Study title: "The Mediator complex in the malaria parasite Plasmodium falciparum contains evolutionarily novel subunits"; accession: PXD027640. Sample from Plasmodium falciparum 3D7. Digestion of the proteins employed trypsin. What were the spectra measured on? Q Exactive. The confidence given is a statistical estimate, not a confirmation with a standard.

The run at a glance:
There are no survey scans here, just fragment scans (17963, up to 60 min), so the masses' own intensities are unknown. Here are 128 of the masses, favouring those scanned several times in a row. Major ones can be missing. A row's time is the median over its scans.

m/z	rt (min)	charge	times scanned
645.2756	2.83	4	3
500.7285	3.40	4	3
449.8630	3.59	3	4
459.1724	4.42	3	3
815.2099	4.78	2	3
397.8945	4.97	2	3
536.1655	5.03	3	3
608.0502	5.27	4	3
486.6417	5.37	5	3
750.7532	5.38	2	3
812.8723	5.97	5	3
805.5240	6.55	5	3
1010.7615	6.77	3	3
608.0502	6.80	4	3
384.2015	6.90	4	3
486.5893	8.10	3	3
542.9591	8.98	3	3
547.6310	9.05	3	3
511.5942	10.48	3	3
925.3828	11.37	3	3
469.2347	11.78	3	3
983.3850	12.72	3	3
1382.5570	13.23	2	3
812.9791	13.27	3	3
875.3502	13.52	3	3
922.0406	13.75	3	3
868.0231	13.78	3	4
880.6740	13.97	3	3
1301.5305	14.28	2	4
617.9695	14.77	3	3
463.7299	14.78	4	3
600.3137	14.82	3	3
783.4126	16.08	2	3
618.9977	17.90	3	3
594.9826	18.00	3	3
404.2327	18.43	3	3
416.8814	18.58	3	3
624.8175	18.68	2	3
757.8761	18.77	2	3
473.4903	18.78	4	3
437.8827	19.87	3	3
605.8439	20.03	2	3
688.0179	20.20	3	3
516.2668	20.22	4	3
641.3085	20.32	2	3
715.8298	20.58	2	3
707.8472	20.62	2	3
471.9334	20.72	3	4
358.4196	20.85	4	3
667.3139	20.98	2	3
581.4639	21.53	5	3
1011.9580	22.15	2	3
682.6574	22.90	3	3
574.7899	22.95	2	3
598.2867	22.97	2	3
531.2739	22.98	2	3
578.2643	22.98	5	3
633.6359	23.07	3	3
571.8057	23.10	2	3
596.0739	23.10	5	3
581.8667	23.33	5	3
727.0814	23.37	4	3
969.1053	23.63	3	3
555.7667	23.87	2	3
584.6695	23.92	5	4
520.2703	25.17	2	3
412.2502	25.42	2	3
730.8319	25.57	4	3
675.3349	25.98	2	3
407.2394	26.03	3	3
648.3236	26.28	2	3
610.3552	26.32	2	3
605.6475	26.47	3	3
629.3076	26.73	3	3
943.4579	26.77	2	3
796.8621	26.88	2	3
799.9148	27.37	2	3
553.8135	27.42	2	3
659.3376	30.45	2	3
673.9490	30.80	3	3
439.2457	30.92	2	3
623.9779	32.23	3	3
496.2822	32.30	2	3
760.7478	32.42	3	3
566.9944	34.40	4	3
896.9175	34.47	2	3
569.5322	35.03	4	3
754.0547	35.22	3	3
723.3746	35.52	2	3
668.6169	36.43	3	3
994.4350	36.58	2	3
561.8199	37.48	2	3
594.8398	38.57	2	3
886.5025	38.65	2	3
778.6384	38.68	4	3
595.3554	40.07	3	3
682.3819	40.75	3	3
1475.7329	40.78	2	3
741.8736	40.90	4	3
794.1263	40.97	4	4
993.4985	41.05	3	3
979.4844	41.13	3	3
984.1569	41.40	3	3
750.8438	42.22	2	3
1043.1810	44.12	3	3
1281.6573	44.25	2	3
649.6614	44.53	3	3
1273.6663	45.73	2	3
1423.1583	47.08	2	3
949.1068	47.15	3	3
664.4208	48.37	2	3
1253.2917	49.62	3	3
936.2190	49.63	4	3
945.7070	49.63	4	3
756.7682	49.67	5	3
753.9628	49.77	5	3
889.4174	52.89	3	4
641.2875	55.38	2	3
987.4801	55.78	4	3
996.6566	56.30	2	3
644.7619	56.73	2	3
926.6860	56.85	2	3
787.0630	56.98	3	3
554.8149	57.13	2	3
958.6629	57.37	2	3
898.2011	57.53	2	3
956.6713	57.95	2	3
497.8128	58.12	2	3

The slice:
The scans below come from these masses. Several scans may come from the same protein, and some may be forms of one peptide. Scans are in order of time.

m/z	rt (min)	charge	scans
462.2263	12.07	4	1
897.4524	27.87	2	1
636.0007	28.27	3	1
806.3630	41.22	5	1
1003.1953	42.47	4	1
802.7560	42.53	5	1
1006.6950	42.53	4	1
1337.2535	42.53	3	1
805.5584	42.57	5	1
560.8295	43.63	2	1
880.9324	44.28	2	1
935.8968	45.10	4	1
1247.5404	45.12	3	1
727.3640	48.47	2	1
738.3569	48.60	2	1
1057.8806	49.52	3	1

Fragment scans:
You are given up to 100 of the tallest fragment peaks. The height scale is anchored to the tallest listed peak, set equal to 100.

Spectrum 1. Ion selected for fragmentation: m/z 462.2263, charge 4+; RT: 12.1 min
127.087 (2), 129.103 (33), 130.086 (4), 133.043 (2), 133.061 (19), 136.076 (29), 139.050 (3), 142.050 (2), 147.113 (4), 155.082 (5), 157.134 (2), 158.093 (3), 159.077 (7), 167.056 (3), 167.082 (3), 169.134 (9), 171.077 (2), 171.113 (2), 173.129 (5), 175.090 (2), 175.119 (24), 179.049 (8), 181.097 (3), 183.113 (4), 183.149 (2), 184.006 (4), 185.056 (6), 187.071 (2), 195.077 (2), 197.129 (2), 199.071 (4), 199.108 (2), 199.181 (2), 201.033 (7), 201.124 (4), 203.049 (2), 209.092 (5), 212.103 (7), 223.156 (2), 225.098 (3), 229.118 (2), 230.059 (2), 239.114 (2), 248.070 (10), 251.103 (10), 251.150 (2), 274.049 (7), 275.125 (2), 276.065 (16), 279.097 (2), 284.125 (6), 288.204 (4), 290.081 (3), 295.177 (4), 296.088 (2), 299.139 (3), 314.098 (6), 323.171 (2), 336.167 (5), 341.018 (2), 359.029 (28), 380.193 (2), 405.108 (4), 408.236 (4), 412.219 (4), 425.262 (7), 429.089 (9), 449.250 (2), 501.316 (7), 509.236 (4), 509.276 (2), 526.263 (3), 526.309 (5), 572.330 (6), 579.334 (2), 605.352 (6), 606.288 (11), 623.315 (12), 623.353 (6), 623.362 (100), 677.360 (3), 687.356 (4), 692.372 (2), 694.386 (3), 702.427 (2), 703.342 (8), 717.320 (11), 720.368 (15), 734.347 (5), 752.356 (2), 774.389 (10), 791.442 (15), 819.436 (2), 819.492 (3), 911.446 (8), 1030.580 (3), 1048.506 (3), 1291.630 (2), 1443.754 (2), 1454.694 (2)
Candidate sequences:
- LDYYKNHHSDFIHR isolated at M+1 (95%)
Protein: High molecular weight rhoptry protein 2 (RhopH2, C0H571)
Peak annotations:
175.119: y1
425.262: y3
572.330: y4
687.356: y5
774.389: y6
911.446: y7
1048.506: y8
229.118: b2
158.093: y1-17
408.236: y3-17
201.124: a2
136.076: Imm-Y

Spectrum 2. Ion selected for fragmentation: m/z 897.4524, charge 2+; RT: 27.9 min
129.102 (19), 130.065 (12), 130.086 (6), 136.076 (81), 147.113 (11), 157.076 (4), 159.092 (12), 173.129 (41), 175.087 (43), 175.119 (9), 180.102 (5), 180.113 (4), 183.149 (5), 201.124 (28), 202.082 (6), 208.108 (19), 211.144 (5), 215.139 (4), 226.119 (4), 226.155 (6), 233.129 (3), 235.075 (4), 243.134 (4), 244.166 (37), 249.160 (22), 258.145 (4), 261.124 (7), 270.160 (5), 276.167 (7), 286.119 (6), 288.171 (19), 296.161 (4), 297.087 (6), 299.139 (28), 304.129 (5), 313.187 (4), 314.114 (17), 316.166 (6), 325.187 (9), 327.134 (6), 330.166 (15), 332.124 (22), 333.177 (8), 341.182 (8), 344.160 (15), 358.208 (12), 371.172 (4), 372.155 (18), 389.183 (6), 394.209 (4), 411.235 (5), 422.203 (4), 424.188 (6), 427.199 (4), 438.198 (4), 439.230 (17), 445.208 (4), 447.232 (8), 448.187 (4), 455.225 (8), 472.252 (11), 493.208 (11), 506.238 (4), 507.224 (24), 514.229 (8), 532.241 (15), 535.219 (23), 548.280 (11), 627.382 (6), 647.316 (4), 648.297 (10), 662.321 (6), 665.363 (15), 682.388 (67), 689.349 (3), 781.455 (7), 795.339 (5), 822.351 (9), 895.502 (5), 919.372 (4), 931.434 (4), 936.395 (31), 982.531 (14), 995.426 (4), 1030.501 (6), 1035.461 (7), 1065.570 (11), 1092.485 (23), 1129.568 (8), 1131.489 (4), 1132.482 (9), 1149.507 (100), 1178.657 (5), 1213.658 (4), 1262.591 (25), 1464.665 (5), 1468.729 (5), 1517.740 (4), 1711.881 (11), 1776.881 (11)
Candidate sequences:
- QPYYLM[Oxidation]SNVPLNNPK (99%)
Protein: High molecular weight rhoptry protein 2 (RhopH2, C0H571)
Peak annotations:
147.113: y1
244.166: y2
358.208: y3
472.252: y4
682.388: y6
781.455: y7
895.502: y8
982.531: y9
1129.568: y10
226.119: b2
389.183: b3
129.102: y1-18
130.086: y1-17
226.155: y2-18
341.182: y3-17
455.225: y4-17
665.363: y6-17
1065.570: y10-64
1178.657: y11-64
208.108: b2-18
371.172: b3-18
372.155: b3-17
535.219: b4-17
647.316: b5-18
648.297: b5-17
795.339: b6-17
995.426: b8-18
325.187: internal PLN
424.188: internal PYY
439.230: internal PLNN
448.187: internal M[Oxidation]SNV
136.076: Imm-Y

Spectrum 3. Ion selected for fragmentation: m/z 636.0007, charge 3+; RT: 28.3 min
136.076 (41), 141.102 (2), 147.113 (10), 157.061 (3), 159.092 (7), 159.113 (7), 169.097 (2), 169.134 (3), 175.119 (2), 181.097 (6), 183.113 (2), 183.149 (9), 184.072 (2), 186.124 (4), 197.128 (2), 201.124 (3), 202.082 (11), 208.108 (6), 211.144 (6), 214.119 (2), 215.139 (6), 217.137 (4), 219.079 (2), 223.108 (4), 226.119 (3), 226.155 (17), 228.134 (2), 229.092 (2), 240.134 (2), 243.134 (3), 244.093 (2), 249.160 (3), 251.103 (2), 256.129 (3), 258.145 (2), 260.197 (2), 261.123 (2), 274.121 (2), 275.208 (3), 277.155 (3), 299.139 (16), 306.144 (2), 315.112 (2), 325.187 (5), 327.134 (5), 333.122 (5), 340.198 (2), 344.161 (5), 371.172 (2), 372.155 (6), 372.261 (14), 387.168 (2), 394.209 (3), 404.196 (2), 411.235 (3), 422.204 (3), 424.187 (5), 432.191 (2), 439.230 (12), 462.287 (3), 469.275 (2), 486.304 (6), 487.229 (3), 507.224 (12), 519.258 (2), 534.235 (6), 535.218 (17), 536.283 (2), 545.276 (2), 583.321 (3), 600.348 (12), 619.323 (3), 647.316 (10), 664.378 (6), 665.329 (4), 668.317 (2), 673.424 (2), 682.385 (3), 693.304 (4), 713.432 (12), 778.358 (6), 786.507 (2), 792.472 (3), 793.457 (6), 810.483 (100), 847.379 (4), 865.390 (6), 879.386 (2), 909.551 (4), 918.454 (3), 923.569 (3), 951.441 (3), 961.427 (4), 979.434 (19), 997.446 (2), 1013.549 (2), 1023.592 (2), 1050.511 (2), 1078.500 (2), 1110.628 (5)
Candidate sequences:
- QPYYLMSNVPLNNPKK (99%)
Protein: High molecular weight rhoptry protein 2 (RhopH2, C0H571)
Peak annotations:
147.113: y1
275.208: y2
372.261: y3
486.304: y4
600.348: y5
713.432: y6
810.483: y7
909.551: y8
1023.592: y9
1110.628: y10
226.119: b2
665.329: b5
997.446: b8
469.275: y4-17
583.321: y5-17
793.457: y7-17
208.108: b2-18
371.172: b3-18
372.155: b3-17
534.235: b4-18
535.218: b4-17
647.316: b5-18
778.358: b6-18
865.390: b7-18
979.434: b8-18
1078.500: b9-18
169.134: internal VP-28
183.149: internal PL-28
184.072: internal SN-18
186.124: internal NV-28
197.128: internal VP
202.082: internal SN
211.144: internal PL
214.119: internal NV
219.079: internal MS
226.155: internal PK
228.134: internal LN
229.092: internal NN
249.160: internal YL-28
261.123: internal PY
277.155: internal YL
299.139: internal YY-28
315.112: internal MSN-18
325.187: internal PLN
327.134: internal YY
333.122: internal MSN
340.198: internal NPK
424.187: internal PYY
432.191: internal MSNV
439.230: internal PLNN
536.283: internal PLNNP
664.378: internal PLNNPK
136.076: Imm-Y

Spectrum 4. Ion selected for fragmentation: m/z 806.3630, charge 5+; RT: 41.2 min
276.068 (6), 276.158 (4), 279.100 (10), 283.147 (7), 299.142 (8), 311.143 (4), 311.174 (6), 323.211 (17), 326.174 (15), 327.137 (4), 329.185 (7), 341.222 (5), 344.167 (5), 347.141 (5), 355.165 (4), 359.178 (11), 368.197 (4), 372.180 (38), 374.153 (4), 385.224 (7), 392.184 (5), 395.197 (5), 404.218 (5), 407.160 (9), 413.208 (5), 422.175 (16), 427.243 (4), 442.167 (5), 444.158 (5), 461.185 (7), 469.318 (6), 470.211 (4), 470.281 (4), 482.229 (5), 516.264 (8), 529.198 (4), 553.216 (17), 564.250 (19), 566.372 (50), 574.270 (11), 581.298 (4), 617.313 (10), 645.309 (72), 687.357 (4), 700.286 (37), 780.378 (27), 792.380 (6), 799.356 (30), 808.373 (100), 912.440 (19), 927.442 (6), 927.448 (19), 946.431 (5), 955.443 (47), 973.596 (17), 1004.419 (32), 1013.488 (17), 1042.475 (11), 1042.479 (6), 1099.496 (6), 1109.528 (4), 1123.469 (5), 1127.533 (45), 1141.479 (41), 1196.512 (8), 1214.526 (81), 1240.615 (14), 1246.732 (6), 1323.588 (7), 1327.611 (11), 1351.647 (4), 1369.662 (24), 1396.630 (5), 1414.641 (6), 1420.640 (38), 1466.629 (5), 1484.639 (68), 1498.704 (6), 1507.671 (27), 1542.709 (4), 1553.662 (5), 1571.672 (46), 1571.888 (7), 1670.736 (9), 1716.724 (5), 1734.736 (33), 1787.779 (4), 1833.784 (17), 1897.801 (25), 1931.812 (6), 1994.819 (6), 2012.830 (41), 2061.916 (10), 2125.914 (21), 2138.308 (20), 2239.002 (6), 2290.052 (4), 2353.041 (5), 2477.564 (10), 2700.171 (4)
Candidate sequences:
- IRDMEYFSGDISQMNLLDYYSPM[Oxidation]VHSESHC[Carbamidomethyl]QEK isolated at M+2 (80%)
- IRDMEYFSGDISQMNLLDYYSP[Oxidation]MVHSESHC[Carbamidomethyl]QEK isolated at M+2 (10%)
Localization is not certain.
Protein: High molecular weight rhoptry protein 2 (RhopH2, C0H571)
Peak annotations (first sequence):
276.158: y2
404.218: y3
564.250: y4
1004.419: y8
1141.479: y9
1484.639: y12
1571.672: y13
1734.736: y14
1897.801: y15
2012.830: y16
2125.914: y17
2239.002: y18
2353.041: y19
385.224: b3
516.264: b4
645.309: b5
808.373: b6
955.443: b7
1042.475: b8
1099.496: b9
1214.526: b10
1327.611: b11
1414.641: b12
1542.709: b13
1787.779: b15
1123.469: y9-18
1323.588: y11-64
1420.640: y12-64
1466.629: y12-18
1507.671: y13-64
1553.662: y13-18
1670.736: y14-64
1716.724: y14-18
1994.819: y16-18
2061.916: y17-64
368.197: b3-17
1196.512: b10-18
1396.630: b12-18
1931.812: b32-17^2
617.313: a5
780.378: a6
927.448: a7
279.100: internal DY
283.147: internal YF-28
299.142: internal YY-28
311.143: internal YF
311.174: internal ISQ-18
327.137: internal YY
329.185: internal ISQ
341.222: internal NLL
344.167: internal PM[Oxidation]V
347.141: internal SQM
359.178: internal MNL
374.153: internal QMN
392.184: internal LDY
407.160: internal FSGD
442.167: internal DYY
461.185: internal SQMN
529.198: internal DYYS

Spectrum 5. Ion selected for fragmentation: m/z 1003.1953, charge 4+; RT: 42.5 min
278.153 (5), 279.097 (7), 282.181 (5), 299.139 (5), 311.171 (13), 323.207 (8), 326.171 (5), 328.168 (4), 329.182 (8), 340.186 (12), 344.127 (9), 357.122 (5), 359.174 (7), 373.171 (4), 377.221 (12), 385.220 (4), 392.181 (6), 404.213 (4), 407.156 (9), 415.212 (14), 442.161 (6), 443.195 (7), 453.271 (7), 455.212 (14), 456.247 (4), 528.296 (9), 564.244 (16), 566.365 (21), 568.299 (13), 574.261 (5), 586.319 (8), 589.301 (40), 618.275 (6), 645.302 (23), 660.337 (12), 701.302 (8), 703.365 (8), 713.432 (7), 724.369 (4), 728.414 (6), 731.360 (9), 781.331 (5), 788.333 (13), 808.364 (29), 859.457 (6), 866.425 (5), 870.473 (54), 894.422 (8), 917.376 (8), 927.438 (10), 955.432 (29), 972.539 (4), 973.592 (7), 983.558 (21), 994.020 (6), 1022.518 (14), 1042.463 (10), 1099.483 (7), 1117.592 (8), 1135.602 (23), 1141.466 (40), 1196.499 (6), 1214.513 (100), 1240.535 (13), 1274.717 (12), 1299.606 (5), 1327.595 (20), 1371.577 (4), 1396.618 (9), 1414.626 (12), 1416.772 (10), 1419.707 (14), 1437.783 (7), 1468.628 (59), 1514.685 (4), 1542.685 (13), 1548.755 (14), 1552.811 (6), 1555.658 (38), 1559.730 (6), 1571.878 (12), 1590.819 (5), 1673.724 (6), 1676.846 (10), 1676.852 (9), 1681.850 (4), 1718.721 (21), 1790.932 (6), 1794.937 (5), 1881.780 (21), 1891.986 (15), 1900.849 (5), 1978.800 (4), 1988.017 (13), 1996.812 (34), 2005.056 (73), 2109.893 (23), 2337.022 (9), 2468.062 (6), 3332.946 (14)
Candidate sequences:
- IRDMEYFSGDISQMNLLDYYSPMVHSESHC[Carbamidomethyl]QEK (99%)
Protein: High molecular weight rhoptry protein 2 (RhopH2, C0H571)
Peak annotations:
404.213: y3
564.244: y4
701.302: y5
788.333: y6
917.376: y7
1141.466: y9
1240.535: y10
1371.577: y11
1468.628: y12
1555.658: y13
1718.721: y14
1881.780: y15
1996.812: y16
2109.893: y17
2337.022: y19
2468.062: y20
385.220: b3
645.302: b5
808.364: b6
955.432: b7
1042.463: b8
1099.483: b9
1214.513: b10
1327.595: b11
1414.626: b12
1542.685: b13
1673.724: b14
1900.849: b16
1978.800: y16-18
1196.499: b10-18
1396.618: b12-18
927.438: a7
1299.606: a11
1514.685: a13
279.097: internal DY
311.171: internal ISQ-18
328.168: internal PMV
329.182: internal ISQ
359.174: internal MNL
373.171: internal SGDI
392.181: internal LDY
407.156: internal FSGD
442.161: internal DYY
456.247: internal NLLD
Looks chimeric with: LPLEDYYKLPLAPDMVK (2+, m/z 1003.04): y3 377.221, b4 453.271, b5 568.299, y5 589.301, y6 660.337, b6 731.360, y8 870.473, b7 894.422, y9 983.558, b8 1022.518, b9 1135.602, y11 1274.717, b12 1416.772, y12 1437.783, y13 1552.811, y14 1681.850, y15 1794.937, y16 1891.986

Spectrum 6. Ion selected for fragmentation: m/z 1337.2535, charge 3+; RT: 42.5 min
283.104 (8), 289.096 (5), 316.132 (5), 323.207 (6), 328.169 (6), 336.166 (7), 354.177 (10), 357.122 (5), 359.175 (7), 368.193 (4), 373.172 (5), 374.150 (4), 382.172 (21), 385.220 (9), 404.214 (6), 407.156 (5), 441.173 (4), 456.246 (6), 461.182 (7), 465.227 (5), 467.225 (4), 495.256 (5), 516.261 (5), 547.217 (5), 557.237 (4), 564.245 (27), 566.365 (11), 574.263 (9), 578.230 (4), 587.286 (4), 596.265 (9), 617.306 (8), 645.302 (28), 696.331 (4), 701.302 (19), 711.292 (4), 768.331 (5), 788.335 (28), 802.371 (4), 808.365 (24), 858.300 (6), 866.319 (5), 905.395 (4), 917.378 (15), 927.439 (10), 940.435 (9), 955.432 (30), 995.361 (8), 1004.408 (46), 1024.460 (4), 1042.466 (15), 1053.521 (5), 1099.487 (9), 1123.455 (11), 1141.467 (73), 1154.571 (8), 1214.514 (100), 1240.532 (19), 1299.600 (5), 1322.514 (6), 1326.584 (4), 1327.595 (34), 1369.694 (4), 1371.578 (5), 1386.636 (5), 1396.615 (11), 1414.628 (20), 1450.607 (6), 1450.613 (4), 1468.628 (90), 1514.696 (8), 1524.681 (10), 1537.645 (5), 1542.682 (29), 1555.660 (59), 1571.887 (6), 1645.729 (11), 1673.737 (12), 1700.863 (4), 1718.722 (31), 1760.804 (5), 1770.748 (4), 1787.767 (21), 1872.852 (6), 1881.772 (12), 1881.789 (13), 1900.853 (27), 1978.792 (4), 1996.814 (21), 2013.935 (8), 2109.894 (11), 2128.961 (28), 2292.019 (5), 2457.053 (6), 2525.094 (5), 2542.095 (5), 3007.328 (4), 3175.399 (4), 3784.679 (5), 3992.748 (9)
The same neutral mass as scan 5, at another charge and at about the same time. The peaks in common include scan 5's y10, y11, y12, y13, y14, y15, y16 and y17.
Candidate sequences:
- IRDMEYFSGDISQMNLLDYYSPMVHSESHC[Carbamidomethyl]QEK (99%)
Protein: High molecular weight rhoptry protein 2 (RhopH2, C0H571)
Peak annotations:
404.214: y3
564.245: y4
701.302: y5
788.335: y6
917.378: y7
1004.408: y8
1141.467: y9
1240.532: y10
1371.578: y11
1468.628: y12
1555.660: y13
1718.722: y14
1881.789: y15
1996.814: y16
2109.894: y17
385.220: b3
516.261: b4
645.302: b5
808.365: b6
955.432: b7
1042.466: b8
1099.487: b9
1214.514: b10
1327.595: b11
1414.628: b12
1542.682: b13
1673.737: b14
1787.767: b15
1900.853: b16
2013.935: b17
2128.961: b18
2292.019: b19
547.217: y4-17
1123.455: y9-18
1450.613: y12-18
1537.645: y13-18
1978.792: y16-18
368.193: b3-17
1024.460: b8-18
1396.615: b12-18
1524.681: b13-18
1770.748: b15-17
2525.094: b21-17
617.306: a5
927.439: a7
1299.600: a11
1386.636: a12
1514.696: a13
1645.729: a14
1872.852: a16
289.096: internal C[Carbamidomethyl]Q
316.132: internal SPM
328.169: internal PMV
359.175: internal MNL
373.172: internal SGDI
374.150: internal QMN
407.156: internal FSGD
441.173: internal HSES
456.246: internal NLLD
461.182: internal SQMN
465.227: internal PMVH

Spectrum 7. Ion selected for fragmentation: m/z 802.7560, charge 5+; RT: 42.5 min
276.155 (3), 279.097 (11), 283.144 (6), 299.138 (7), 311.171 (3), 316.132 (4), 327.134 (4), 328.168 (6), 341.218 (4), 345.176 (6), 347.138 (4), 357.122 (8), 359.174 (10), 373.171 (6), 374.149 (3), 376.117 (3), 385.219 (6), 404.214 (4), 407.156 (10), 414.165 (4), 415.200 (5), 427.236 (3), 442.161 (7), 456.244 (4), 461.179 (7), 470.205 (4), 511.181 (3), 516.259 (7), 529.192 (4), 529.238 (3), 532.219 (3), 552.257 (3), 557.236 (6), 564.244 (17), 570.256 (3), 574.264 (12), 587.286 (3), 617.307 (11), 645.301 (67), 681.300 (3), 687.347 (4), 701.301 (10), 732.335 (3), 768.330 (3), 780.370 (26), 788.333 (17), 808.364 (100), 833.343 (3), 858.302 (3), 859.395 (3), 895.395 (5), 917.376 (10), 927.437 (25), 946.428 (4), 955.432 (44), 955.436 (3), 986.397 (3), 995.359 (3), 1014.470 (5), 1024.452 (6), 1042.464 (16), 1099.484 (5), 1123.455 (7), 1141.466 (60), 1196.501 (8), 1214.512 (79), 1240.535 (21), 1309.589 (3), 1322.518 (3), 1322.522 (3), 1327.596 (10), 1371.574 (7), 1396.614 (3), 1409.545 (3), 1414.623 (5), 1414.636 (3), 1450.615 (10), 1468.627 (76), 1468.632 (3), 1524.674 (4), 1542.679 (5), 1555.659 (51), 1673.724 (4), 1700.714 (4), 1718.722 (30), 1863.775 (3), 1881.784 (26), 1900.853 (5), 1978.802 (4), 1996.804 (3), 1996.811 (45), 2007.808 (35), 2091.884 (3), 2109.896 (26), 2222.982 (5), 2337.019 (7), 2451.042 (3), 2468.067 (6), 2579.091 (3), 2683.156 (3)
The same neutral mass as scan 6, in a different charge state and at about the same time. Recurring here: scan 6's y10, y11, y12, y13, y14, y15, y16 and y17.
Candidate sequences:
- IRDMEYFSGDISQMNLLDYYSPMVHSESHC[Carbamidomethyl]QEK (99%)
Protein: High molecular weight rhoptry protein 2 (RhopH2, C0H571)
Peak annotations:
276.155: y2
404.214: y3
564.244: y4
701.301: y5
788.333: y6
917.376: y7
1141.466: y9
1240.535: y10
1371.574: y11
1468.632: y12
1555.659: y13
1718.722: y14
1881.784: y15
1996.811: y16
2109.896: y17
2222.982: y18
2337.019: y19
2468.067: y20
2683.156: y22
385.219: b3
516.259: b4
645.301: b5
808.364: b6
955.436: b7
1042.464: b8
1099.484: b9
1214.512: b10
1327.596: b11
1414.636: b12
1542.679: b13
1673.724: b14
1900.853: b16
986.397: y8-18
1123.455: y9-18
1450.615: y12-18
1700.714: y14-18
1863.775: y15-18
1978.802: y16-18
2091.884: y17-18
2451.042: y20-17
2579.091: y21-17
1024.452: b8-18
1196.501: b10-18
1309.589: b11-18
1396.614: b12-18
1524.674: b13-18
617.307: a5
780.370: a6
927.437: a7
1014.470: a8
279.097: internal DY
299.138: internal YY-28
316.132: internal SPM
327.134: internal YY
328.168: internal PMV
341.218: internal NLL
347.138: internal SQM
359.174: internal MNL
373.171: internal SGDI
374.149: internal QMN
376.117: internal DME
407.156: internal FSGD
414.165: internal YYS
415.200: internal SPMV
442.161: internal DYY
456.244: internal NLLD
461.179: internal SQMN
529.192: internal DYYS
532.219: internal RDME
552.257: internal PMVHS
681.300: internal PMVHSE

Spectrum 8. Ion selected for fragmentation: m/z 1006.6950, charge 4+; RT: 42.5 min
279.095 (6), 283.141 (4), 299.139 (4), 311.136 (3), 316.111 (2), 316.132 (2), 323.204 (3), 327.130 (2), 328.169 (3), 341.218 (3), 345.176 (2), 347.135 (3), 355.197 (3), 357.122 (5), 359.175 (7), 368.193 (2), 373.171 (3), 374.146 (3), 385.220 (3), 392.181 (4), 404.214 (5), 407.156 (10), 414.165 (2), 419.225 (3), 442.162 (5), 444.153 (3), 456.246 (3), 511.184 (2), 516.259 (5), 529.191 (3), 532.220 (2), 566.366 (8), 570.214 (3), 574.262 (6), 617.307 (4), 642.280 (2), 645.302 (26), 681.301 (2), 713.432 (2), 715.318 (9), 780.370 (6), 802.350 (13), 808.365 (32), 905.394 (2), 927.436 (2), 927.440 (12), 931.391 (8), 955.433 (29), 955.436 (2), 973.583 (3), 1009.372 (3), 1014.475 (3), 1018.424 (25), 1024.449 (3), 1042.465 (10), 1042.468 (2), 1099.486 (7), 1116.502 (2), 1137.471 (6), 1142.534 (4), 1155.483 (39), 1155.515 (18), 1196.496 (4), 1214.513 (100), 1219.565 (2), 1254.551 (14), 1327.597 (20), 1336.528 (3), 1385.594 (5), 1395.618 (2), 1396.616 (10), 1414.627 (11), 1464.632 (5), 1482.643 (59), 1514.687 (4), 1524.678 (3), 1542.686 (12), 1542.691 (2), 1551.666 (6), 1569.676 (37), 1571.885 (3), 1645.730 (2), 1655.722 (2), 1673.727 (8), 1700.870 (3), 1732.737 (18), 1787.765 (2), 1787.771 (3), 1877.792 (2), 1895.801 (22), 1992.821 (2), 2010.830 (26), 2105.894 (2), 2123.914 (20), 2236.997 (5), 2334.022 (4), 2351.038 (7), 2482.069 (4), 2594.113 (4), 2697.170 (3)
Compared with scan 5, this peptide measures about 14.00 Da heavier. Shared peaks include scan 5's b8, b9, b10, b11, b12, b13, b14 and y3. Moved by the same mass: that scan's y5 to 715.318, y6 to 802.350, y7 to 931.391, y9 to 1155.483, y10 to 1254.551.
Candidate sequences:
- IRDMEYFSGDISQMNLLDYYSPMVHSESHC[Propionamide]QEK (75%)
Protein: High molecular weight rhoptry protein 2 (RhopH2, C0H571), if the peptide is right
Peak annotations:
404.214: y3
715.318: y5
802.350: y6
931.391: y7
311.136: y7^3
1018.424: y8
1155.483: y9
1254.551: y10
1385.594: y11
1482.643: y12
1569.676: y13
1732.737: y14
1895.801: y15
2010.830: y16
2123.914: y17
2236.997: y18
2351.038: y19
2482.069: y20
2697.170: y22
1877.792: y31^2
385.220: b3
516.259: b4
645.302: b5
808.365: b6
955.433: b7
1042.465: b8
1099.486: b9
1214.513: b10
1327.597: b11
1414.627: b12
1542.691: b13
1673.727: b14
1787.771: b15
1137.471: y9-18
1464.632: y12-18
1551.666: y13-18
1992.821: y16-18
2105.894: y17-18
2334.022: y19-17
368.193: b3-17
1024.449: b8-18
1196.496: b10-18
1396.616: b12-18
1524.678: b13-18
1655.722: b14-18
617.307: a5
780.370: a6
927.440: a7
1014.475: a8
1514.687: a13
1645.730: a14
279.095: internal DY
316.132: internal SPM
328.169: internal PMV
341.218: internal NLL
347.135: internal SQM
359.175: internal MNL
373.171: internal SGDI
374.146: internal QMN
392.181: internal LDY
407.156: internal FSGD
414.165: internal YYS
442.162: internal DYY
456.246: internal NLLD
529.191: internal DYYS
532.220: internal RDME
681.301: internal PMVHSE

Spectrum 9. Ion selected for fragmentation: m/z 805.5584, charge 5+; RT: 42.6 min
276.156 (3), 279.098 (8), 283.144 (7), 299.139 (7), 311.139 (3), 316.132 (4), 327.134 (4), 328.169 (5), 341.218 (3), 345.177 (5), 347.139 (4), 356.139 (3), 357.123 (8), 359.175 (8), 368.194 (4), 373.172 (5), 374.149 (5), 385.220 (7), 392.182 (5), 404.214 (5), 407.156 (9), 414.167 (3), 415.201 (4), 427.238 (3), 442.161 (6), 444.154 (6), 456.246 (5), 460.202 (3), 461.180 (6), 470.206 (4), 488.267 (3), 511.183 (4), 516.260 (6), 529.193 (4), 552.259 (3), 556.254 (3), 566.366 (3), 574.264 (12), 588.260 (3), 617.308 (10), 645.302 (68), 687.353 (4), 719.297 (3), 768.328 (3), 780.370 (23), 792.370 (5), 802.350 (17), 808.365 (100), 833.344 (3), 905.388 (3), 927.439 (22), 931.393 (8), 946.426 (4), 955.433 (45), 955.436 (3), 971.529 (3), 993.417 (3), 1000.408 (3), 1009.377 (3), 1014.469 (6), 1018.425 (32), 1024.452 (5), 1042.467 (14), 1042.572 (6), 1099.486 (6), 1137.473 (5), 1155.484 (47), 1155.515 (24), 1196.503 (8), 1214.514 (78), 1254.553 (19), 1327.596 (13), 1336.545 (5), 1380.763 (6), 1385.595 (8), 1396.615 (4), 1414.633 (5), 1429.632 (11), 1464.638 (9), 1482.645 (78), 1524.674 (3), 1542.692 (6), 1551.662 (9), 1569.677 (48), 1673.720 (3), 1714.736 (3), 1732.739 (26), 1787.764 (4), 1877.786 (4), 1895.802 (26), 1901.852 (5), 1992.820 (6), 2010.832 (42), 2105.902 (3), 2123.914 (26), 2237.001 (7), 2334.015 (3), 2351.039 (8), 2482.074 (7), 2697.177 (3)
Relative to scan 5, this peptide measures about 14.00 Da heavier. The peaks in common include scan 5's b8, b9, b10, b11, b12, b13, b14 and y3. Shifted by that mass: scan 5's y6 to 802.350, y7 to 931.393, y9 to 1155.484, y10 to 1254.553, y11 to 1385.595.
Candidate sequences:
- IRDMEYFSGDISQMNLLDYYSPMVHSESHC[Propionamide]QEK (70%)
Protein: High molecular weight rhoptry protein 2 (RhopH2, C0H571), if the peptide is right
Peak annotations:
276.156: y2
404.214: y3
802.350: y6
931.393: y7
311.139: y7^3
1018.425: y8
1155.484: y9
1254.553: y10
1385.595: y11
1482.645: y12
1569.677: y13
1732.739: y14
1895.802: y15
2010.832: y16
2123.914: y17
2237.001: y18
2351.039: y19
2482.074: y20
2697.177: y22
1877.786: y31^2
385.220: b3
516.260: b4
645.302: b5
808.365: b6
955.433: b7
1042.467: b8
1099.486: b9
1214.514: b10
1327.596: b11
1414.633: b12
1542.692: b13
1673.720: b14
1787.764: b15
1000.408: y8-18
1137.473: y9-18
1464.638: y12-18
1551.662: y13-18
1714.736: y14-18
1992.820: y16-18
2105.902: y17-18
2334.015: y19-17
368.194: b3-17
1024.452: b8-18
1196.503: b10-18
1396.615: b12-18
1524.674: b13-18
488.267: a4
617.308: a5
780.370: a6
927.439: a7
1014.469: a8
279.098: internal DY
299.139: internal YY-28
316.132: internal SPM
327.134: internal YY
328.169: internal PMV
341.218: internal NLL
347.139: internal SQM
359.175: internal MNL
373.172: internal SGDI
374.149: internal QMN
392.182: internal LDY
407.156: internal FSGD
414.167: internal YYS
415.201: internal SPMV
442.161: internal DYY
456.246: internal NLLD
461.180: internal SQMN
529.193: internal DYYS
552.259: internal PMVHS

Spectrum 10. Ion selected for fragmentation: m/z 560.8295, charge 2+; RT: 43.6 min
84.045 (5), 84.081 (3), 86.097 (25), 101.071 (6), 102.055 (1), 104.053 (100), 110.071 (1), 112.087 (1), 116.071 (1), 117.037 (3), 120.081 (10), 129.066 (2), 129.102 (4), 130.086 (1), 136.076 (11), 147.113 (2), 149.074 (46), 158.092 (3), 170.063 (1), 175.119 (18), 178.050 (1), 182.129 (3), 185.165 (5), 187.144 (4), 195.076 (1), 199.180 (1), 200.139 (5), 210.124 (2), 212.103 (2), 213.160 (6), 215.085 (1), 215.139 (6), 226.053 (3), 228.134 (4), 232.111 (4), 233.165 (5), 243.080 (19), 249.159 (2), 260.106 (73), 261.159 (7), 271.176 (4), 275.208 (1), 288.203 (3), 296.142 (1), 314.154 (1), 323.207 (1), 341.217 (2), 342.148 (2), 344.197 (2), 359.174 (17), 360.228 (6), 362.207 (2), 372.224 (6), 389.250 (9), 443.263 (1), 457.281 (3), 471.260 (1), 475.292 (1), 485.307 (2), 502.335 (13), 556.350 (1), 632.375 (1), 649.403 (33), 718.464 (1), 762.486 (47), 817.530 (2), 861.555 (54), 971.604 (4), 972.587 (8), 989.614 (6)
Candidate sequences:
- MQVLFITLR (99%)
Protein: High molecular weight rhoptry protein 2 (RhopH2, C0H571)
Peak annotations:
175.119: y1
288.203: y2
389.250: y3
502.335: y4
649.403: y5
762.486: y6
861.555: y7
989.614: y8
260.106: b2
359.174: b3
158.092: y1-17
271.176: y2-17
372.224: y3-17
485.307: y4-17
632.375: y5-17
971.604: y8-18
972.587: y8-17
243.080: b2-17
342.148: b3-17
232.111: a2
185.165: internal VL-28
187.144: internal IT-28
200.139: internal QV-28
213.160: internal VL
215.139: internal IT
228.134: internal QV
233.165: internal LF-28
261.159: internal LF
341.217: internal QVL
344.197: internal FIT-18
360.228: internal VLF
362.207: internal FIT
475.292: internal LFIT
84.045: Imm-Q-17
86.097: Imm-L/I
101.071: Imm-Q
104.053: Imm-M
112.087: Imm-R-17
120.081: Imm-F

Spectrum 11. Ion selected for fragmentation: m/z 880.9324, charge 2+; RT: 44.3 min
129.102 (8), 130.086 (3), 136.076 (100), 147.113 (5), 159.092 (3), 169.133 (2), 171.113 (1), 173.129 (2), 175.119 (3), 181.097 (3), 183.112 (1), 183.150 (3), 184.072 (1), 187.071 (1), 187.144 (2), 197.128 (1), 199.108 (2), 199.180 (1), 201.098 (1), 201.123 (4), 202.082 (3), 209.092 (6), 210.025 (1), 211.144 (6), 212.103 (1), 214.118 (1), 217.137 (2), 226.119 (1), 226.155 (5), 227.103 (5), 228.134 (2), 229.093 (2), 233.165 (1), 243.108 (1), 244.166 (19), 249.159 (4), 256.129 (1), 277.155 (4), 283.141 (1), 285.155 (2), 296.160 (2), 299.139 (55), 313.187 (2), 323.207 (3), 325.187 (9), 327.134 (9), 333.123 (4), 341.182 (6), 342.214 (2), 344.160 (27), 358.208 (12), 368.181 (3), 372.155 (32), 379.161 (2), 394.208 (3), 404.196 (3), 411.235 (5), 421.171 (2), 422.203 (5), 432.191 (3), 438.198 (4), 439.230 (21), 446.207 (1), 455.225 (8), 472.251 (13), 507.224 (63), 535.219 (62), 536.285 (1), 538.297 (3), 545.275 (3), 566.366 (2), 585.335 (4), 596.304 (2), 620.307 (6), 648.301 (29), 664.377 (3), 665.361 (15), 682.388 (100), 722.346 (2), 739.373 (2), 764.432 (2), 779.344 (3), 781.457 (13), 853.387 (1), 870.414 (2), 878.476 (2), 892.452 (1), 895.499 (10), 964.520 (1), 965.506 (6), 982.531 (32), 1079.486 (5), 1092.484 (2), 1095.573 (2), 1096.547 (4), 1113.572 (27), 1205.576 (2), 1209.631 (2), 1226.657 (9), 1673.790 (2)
Against scan 2, the neutral mass is about 33.04 Da lighter. The peaks in common include scan 2's y1, y2, y3, y4, y6, y7, y8 and y9.
Candidate sequences:
- [Gln->pyro-Glu]-QPYYLMSNVPLNNPK (90%)
Protein: High molecular weight rhoptry protein 2 (RhopH2, C0H571)
Peak annotations:
147.113: y1
244.166: y2
358.208: y3
472.251: y4
585.335: y5
682.388: y6
781.457: y7
895.499: y8
982.531: y9
1113.572: y10
1226.657: y11
209.092: b2
372.155: b3
535.219: b4
648.301: b5
779.344: b6
1079.486: b9
129.102: y1-18
130.086: y1-17
226.155: y2-18
341.182: y3-17
455.225: y4-17
665.361: y6-17
764.432: y7-17
878.476: y8-17
964.520: y9-18
965.506: y9-17
1096.547: y10-17
1209.631: y11-17
181.097: a2
344.160: a3
507.224: a4
620.307: a5
169.133: internal VP-28
183.150: internal PL-28
184.072: internal SN-18
197.128: internal VP
201.098: internal NN-28
202.082: internal SN
211.144: internal PL
212.103: internal NP
214.118: internal NV
228.134: internal LN
229.093: internal NN
249.159: internal YL-28
277.155: internal YL
299.139: internal YY-28
325.187: internal PLN
327.134: internal YY
333.123: internal MSN
432.191: internal MSNV
439.230: internal PLNN
446.207: internal LMSN
536.285: internal PLNNP
136.076: Imm-Y

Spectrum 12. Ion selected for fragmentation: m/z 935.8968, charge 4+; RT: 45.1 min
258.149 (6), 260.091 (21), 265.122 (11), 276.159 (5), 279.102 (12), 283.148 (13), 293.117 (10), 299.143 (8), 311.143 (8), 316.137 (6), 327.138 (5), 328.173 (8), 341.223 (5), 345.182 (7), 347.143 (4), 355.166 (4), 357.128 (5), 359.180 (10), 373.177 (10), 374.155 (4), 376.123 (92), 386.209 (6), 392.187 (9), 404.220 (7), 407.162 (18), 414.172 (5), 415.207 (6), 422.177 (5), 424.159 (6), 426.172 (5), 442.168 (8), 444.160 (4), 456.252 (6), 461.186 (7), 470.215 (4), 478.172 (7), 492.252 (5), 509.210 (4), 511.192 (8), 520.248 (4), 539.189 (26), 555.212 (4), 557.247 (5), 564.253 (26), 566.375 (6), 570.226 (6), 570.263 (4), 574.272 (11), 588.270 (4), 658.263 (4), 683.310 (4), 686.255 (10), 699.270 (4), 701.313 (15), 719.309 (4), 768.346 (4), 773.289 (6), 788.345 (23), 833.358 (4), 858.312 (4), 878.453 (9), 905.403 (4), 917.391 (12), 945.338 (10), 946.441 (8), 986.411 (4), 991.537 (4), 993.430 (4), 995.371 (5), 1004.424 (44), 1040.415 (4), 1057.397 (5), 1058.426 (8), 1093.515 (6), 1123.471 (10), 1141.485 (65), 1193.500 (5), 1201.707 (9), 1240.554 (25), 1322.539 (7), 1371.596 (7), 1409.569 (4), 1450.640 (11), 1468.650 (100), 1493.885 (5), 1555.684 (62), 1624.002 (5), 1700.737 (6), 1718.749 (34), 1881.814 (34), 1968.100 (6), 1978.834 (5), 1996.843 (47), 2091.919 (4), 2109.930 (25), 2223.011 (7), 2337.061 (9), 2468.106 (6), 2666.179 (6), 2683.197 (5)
Relative to scan 6, this peptide measures about 269.18 Da lighter. Recurring here: that scan's y10, y11, y12, y13, y14, y15, y16 and y17. Shifted by that mass: scan 6's b5 to 376.123 (b3 here), b6 to 539.189 (b4 here), b7 to 686.255 (b5 here), b8 to 773.289 (b6 here), b10 to 945.338 (b8 here).
Candidate sequences:
- DMEYFSGDISQMNLLDYYSPMVHSESHC[Carbamidomethyl]QEK (98%)
Protein: High molecular weight rhoptry protein 2 (RhopH2, C0H571)
Peak annotations:
276.159: y2
404.220: y3
564.253: y4
701.313: y5
788.345: y6
917.391: y7
1004.424: y8
1141.485: y9
1240.554: y10
1371.596: y11
1468.650: y12
1555.684: y13
1718.749: y14
1881.814: y15
1996.843: y16
2109.930: y17
2223.011: y18
2337.061: y19
2468.106: y20
2683.197: y22
376.123: b3
539.189: b4
686.255: b5
773.289: b6
945.338: b8
1058.426: b9
258.149: y2-18
386.209: y3-18
986.411: y8-18
1123.471: y9-18
1450.640: y12-18
1700.737: y14-18
1978.834: y16-18
2091.919: y17-18
2666.179: y22-17
1040.415: b9-18
511.192: a4
658.263: a5
260.091: internal SGD
265.122: internal EY-28
279.102: internal DY
283.148: internal YF-28
293.117: internal EY
299.143: internal YY-28
311.143: internal YF
316.137: internal SPM
327.138: internal YY
328.173: internal PMV
341.223: internal NLL
347.143: internal SQM
359.180: internal MNL
373.177: internal SGDI
374.155: internal QMN
392.187: internal LDY
407.162: internal FSGD
414.172: internal YYS
415.207: internal SPMV
424.159: internal MEY
442.168: internal DYY
456.252: internal NLLD
461.186: internal SQMN

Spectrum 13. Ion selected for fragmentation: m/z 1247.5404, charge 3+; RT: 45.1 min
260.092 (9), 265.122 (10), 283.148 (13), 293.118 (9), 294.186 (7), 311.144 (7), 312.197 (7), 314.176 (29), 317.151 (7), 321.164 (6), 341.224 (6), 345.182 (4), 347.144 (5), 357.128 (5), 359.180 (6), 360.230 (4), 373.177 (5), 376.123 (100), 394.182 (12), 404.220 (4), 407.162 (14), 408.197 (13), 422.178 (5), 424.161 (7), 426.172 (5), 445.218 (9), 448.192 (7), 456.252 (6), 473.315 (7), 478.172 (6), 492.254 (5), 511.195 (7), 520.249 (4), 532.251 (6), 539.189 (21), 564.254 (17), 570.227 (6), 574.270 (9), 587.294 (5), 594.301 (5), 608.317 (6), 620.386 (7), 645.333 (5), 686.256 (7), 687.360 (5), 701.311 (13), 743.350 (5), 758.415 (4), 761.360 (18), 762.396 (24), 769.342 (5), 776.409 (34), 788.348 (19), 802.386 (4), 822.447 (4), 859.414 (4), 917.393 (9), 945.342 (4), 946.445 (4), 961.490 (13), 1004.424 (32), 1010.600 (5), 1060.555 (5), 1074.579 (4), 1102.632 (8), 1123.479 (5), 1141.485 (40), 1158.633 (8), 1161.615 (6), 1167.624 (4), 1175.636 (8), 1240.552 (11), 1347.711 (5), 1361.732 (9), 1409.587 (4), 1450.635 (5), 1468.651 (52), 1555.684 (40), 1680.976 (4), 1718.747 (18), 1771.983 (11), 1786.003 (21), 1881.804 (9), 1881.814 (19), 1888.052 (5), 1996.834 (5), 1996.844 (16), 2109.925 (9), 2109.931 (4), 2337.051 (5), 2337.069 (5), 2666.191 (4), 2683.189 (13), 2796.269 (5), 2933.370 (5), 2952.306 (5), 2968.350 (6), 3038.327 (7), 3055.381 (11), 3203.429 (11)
Same neutral mass as scan 12, in a different charge state and at about the same time. Recurring here: that scan's y12, y13, y14, y15, y16, y17, y19 and y22.
Candidate sequences:
- DMEYFSGDISQMNLLDYYSPMVHSESHC[Carbamidomethyl]QEK (90%)
Protein: High molecular weight rhoptry protein 2 (RhopH2, C0H571)
Peak annotations:
404.220: y3
564.254: y4
701.311: y5
788.348: y6
917.393: y7
1004.424: y8
1141.485: y9
1240.552: y10
1468.651: y12
1555.684: y13
1718.747: y14
1881.804: y15
1996.834: y16
2109.925: y17
2337.051: y19
2683.189: y22
2796.269: y23
2968.350: y25
3055.381: y26
376.123: b3
539.189: b4
686.256: b5
945.342: b8
1123.479: y9-18
1450.635: y12-18
769.342: y13-18^2
2666.191: y22-17
3038.327: y26-17
511.195: a4
260.092: internal SGD
265.122: internal EY-28
283.148: internal YF-28
293.118: internal EY
311.144: internal YF
341.224: internal NLL
347.144: internal SQM
359.180: internal MNL
373.177: internal SGDI
407.162: internal FSGD
424.161: internal MEY
456.252: internal NLLD

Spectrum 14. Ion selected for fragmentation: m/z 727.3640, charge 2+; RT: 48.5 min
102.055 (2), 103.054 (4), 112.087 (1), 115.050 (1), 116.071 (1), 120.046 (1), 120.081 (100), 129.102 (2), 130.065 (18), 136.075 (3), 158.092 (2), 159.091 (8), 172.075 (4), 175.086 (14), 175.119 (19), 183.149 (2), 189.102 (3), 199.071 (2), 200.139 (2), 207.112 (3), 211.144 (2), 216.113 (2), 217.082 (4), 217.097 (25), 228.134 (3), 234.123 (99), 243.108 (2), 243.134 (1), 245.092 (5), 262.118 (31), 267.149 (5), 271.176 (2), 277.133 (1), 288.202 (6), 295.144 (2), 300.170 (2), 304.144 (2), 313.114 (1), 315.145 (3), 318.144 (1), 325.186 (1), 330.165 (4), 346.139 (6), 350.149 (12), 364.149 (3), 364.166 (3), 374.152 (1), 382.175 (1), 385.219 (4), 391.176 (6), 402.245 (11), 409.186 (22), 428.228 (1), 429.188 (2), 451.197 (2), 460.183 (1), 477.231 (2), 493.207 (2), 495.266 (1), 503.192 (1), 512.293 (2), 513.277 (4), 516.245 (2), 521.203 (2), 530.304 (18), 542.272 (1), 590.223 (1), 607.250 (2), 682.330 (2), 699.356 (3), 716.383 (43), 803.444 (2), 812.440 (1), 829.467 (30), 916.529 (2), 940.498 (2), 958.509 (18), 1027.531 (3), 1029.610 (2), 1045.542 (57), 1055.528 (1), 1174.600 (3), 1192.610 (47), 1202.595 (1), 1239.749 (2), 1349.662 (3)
Candidate sequences:
- NFFSELWQNIR (99%)
Protein: High molecular weight rhoptry protein 2 (RhopH2, C0H571)
Peak annotations:
175.119: y1
288.202: y2
402.245: y3
530.304: y4
716.383: y5
829.467: y6
958.509: y7
1045.542: y8
1192.610: y9
262.118: b2
409.186: b3
158.092: y1-17
271.176: y2-17
385.219: y3-17
512.293: y4-18
513.277: y4-17
699.356: y5-17
812.440: y6-17
940.498: y7-18
1027.531: y8-18
1174.600: y9-18
245.092: b2-17
391.176: b3-18
607.250: b5-18
234.123: a2
199.071: internal SE-18
200.139: internal NI-28
217.082: internal SE
228.134: internal NI
243.108: internal QN
243.134: internal EL
267.149: internal FF-28
295.144: internal FF
300.170: internal LW
315.145: internal WQ
330.165: internal SEL
346.139: internal FSE-18
364.149: internal FSE
364.166: internal FFS-18
382.175: internal FFS
428.228: internal LWQ
429.188: internal WQN
477.231: internal FSEL
516.245: internal SELW
542.272: internal LWQN
102.055: Imm-E
112.087: Imm-R-17
120.081: Imm-F
159.091: Imm-W
Looks chimeric with: NTPLLLC[Carbamidomethyl]LLIER (2+, m/z 727.92): y6 803.444, y7 916.529, y8 1029.610, y10 1239.749

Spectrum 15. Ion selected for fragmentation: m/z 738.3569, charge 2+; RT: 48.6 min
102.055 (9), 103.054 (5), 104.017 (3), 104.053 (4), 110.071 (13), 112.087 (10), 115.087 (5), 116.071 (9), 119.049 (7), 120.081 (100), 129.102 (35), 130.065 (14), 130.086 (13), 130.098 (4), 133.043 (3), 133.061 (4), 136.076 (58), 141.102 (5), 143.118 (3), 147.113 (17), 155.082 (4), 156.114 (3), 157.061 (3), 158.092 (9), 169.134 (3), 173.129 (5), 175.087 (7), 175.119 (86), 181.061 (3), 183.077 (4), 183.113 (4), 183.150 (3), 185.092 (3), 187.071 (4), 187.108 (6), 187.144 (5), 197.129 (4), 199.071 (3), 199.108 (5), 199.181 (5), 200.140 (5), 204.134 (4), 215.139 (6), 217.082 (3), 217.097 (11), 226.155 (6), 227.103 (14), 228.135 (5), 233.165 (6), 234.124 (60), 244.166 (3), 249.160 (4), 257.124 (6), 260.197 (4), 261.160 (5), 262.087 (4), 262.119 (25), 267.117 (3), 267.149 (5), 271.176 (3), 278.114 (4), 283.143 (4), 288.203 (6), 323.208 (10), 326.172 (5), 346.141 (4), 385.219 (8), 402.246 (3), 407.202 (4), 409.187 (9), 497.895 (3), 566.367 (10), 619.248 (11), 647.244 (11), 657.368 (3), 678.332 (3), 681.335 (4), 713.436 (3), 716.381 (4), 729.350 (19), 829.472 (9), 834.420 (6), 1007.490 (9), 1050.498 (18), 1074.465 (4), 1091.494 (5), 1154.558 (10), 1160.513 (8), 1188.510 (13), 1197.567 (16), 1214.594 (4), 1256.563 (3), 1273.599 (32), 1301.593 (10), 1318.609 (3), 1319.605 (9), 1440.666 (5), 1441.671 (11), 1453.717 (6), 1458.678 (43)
Relative to scan 14, the neutral mass is about 21.99 Da heavier. Recurring here: that scan's b2, b3, y1, y2, y3, y5 and y6. Moved by the same mass: scan 14's y9 to 1214.594.
Candidate sequences:
- NFFSELWQNIR and a sodium ion in place of a proton (+21.982 Da), position not fixed by the fragments (90%)
Protein: High molecular weight rhoptry protein 2 (RhopH2, C0H571)
Peak annotations:
175.119: y1
288.203: y2
402.246: y3
716.381: y5
829.472: y6
1214.594: y9
681.335: y10^2
262.119: b2
409.187: b3
647.244: b5
1074.465: b8
1188.510: b9
1301.593: b10
158.092: y1-17
271.176: y2-17
385.219: y3-17
1050.498: y8-17
1197.567: y9-17
234.124: a2
619.248: a5
1160.513: a9
1273.599: a10
729.350: precursor-18^2
200.140: internal NI-28
228.135: internal NI
112.087: Imm-R-17
120.081: Imm-F

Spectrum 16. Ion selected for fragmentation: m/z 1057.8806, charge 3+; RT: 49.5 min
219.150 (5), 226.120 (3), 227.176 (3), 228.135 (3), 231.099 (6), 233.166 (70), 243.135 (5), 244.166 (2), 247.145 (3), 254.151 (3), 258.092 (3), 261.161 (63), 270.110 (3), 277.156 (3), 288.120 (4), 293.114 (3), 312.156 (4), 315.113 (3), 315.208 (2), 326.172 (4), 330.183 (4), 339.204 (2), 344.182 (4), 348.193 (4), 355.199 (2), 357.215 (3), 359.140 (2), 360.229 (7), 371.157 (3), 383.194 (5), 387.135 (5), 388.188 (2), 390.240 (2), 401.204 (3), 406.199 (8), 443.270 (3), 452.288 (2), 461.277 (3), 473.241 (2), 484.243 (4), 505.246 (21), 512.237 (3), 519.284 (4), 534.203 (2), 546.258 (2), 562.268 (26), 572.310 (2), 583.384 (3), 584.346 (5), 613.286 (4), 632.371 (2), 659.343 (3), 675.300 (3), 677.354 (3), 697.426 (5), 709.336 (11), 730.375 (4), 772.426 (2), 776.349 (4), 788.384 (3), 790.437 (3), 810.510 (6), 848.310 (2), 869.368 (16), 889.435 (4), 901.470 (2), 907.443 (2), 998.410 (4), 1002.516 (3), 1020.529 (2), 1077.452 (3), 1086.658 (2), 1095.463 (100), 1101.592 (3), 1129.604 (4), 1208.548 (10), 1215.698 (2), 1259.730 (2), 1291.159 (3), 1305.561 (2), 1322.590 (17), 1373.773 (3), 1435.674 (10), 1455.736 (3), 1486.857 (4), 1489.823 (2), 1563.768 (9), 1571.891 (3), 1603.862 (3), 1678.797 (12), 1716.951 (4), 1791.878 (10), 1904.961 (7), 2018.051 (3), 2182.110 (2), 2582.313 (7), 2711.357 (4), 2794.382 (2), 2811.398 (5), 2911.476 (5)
Candidate sequences:
- LFVTEGTLEYLLLDKINIPEC[Carbamidomethyl]FGPC[Carbamidomethyl]TK isolated at M+1 (99%)
Protein: High molecular weight rhoptry protein 2 (RhopH2, C0H571)
Peak annotations:
505.246: y4
562.268: y5
709.336: y6
869.368: y7
998.410: y8
1095.463: y9
1208.548: y10
1322.590: y11
1435.674: y12
1563.768: y13
1678.797: y14
1791.878: y15
1904.961: y16
2018.051: y17
1291.159: y22^2
2811.398: y24
1455.736: y25^2
261.161: b2
360.229: b3
461.277: b4
1077.452: y9-18
1305.561: y11-17
2794.382: y24-17
443.270: b4-18
572.310: b5-18
730.375: b7-18
233.166: a2
219.150: internal FV-28
227.176: internal LL
228.135: internal IN
231.099: internal TE
243.135: internal LE
247.145: internal FV
258.092: internal PC[Carbamidomethyl]
270.110: internal TEG-18
277.156: internal YL
288.120: internal TEG
293.114: internal EY
315.113: internal GPC[Carbamidomethyl]
326.172: internal TLE-18
330.183: internal FVT-18
344.182: internal TLE
348.193: internal FVT
357.215: internal LDK
359.140: internal PC[Carbamidomethyl]T
387.135: internal PEC[Carbamidomethyl]
388.188: internal LEY-18
390.240: internal YLL
401.204: internal EGTL
406.199: internal LEY
519.284: internal LEYL
534.203: internal PEC[Carbamidomethyl]F

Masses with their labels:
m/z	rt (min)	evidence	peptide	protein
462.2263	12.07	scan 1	LDYYKNHHSDFIHR isolated at M+1	RhopH2
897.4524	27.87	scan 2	QPYYLM[Oxidation]SNVPLNNPK	RhopH2
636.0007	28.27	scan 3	QPYYLMSNVPLNNPKK	RhopH2
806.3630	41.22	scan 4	IRDMEYFSGDISQMNLLDYYSPM[Oxidation]VHSESHC[Carbamidomethyl]QEK isolated at M+2 (site uncertain)	RhopH2
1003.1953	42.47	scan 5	IRDMEYFSGDISQMNLLDYYSPMVHSESHC[Carbamidomethyl]QEK	RhopH2
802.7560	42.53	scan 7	IRDMEYFSGDISQMNLLDYYSPMVHSESHC[Carbamidomethyl]QEK	RhopH2
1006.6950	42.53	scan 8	IRDMEYFSGDISQMNLLDYYSPMVHSESHC[Propionamide]QEK (uncertain)	RhopH2, if the peptide is right
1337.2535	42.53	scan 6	IRDMEYFSGDISQMNLLDYYSPMVHSESHC[Carbamidomethyl]QEK	RhopH2
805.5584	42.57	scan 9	IRDMEYFSGDISQMNLLDYYSPMVHSESHC[Propionamide]QEK (uncertain)	RhopH2, if the peptide is right
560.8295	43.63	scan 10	MQVLFITLR	RhopH2
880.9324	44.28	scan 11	[Gln->pyro-Glu]-QPYYLMSNVPLNNPK	RhopH2
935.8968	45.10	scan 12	DMEYFSGDISQMNLLDYYSPMVHSESHC[Carbamidomethyl]QEK	RhopH2
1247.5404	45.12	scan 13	DMEYFSGDISQMNLLDYYSPMVHSESHC[Carbamidomethyl]QEK	RhopH2
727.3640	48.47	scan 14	NFFSELWQNIR	RhopH2
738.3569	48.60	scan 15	NFFSELWQNIR and a sodium ion in place of a proton (+21.982 Da), position not fixed by the fragments	RhopH2
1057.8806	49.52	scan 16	LFVTEGTLEYLLLDKINIPEC[Carbamidomethyl]FGPC[Carbamidomethyl]TK isolated at M+1	RhopH2

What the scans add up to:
- Scans 1, 2, 3, 4, 5, 6, 7, 10, 11, 12, 13, 14, 15 and 16: 8 peptides of High molecular weight rhoptry protein 2 (RhopH2, C0H571). These scans cover residues 1062-1072, 1081-1122, 1145-1158, 1174-1189 and 1193-1219 of its 1378 residues. Scans 8 and 9 may belong here too.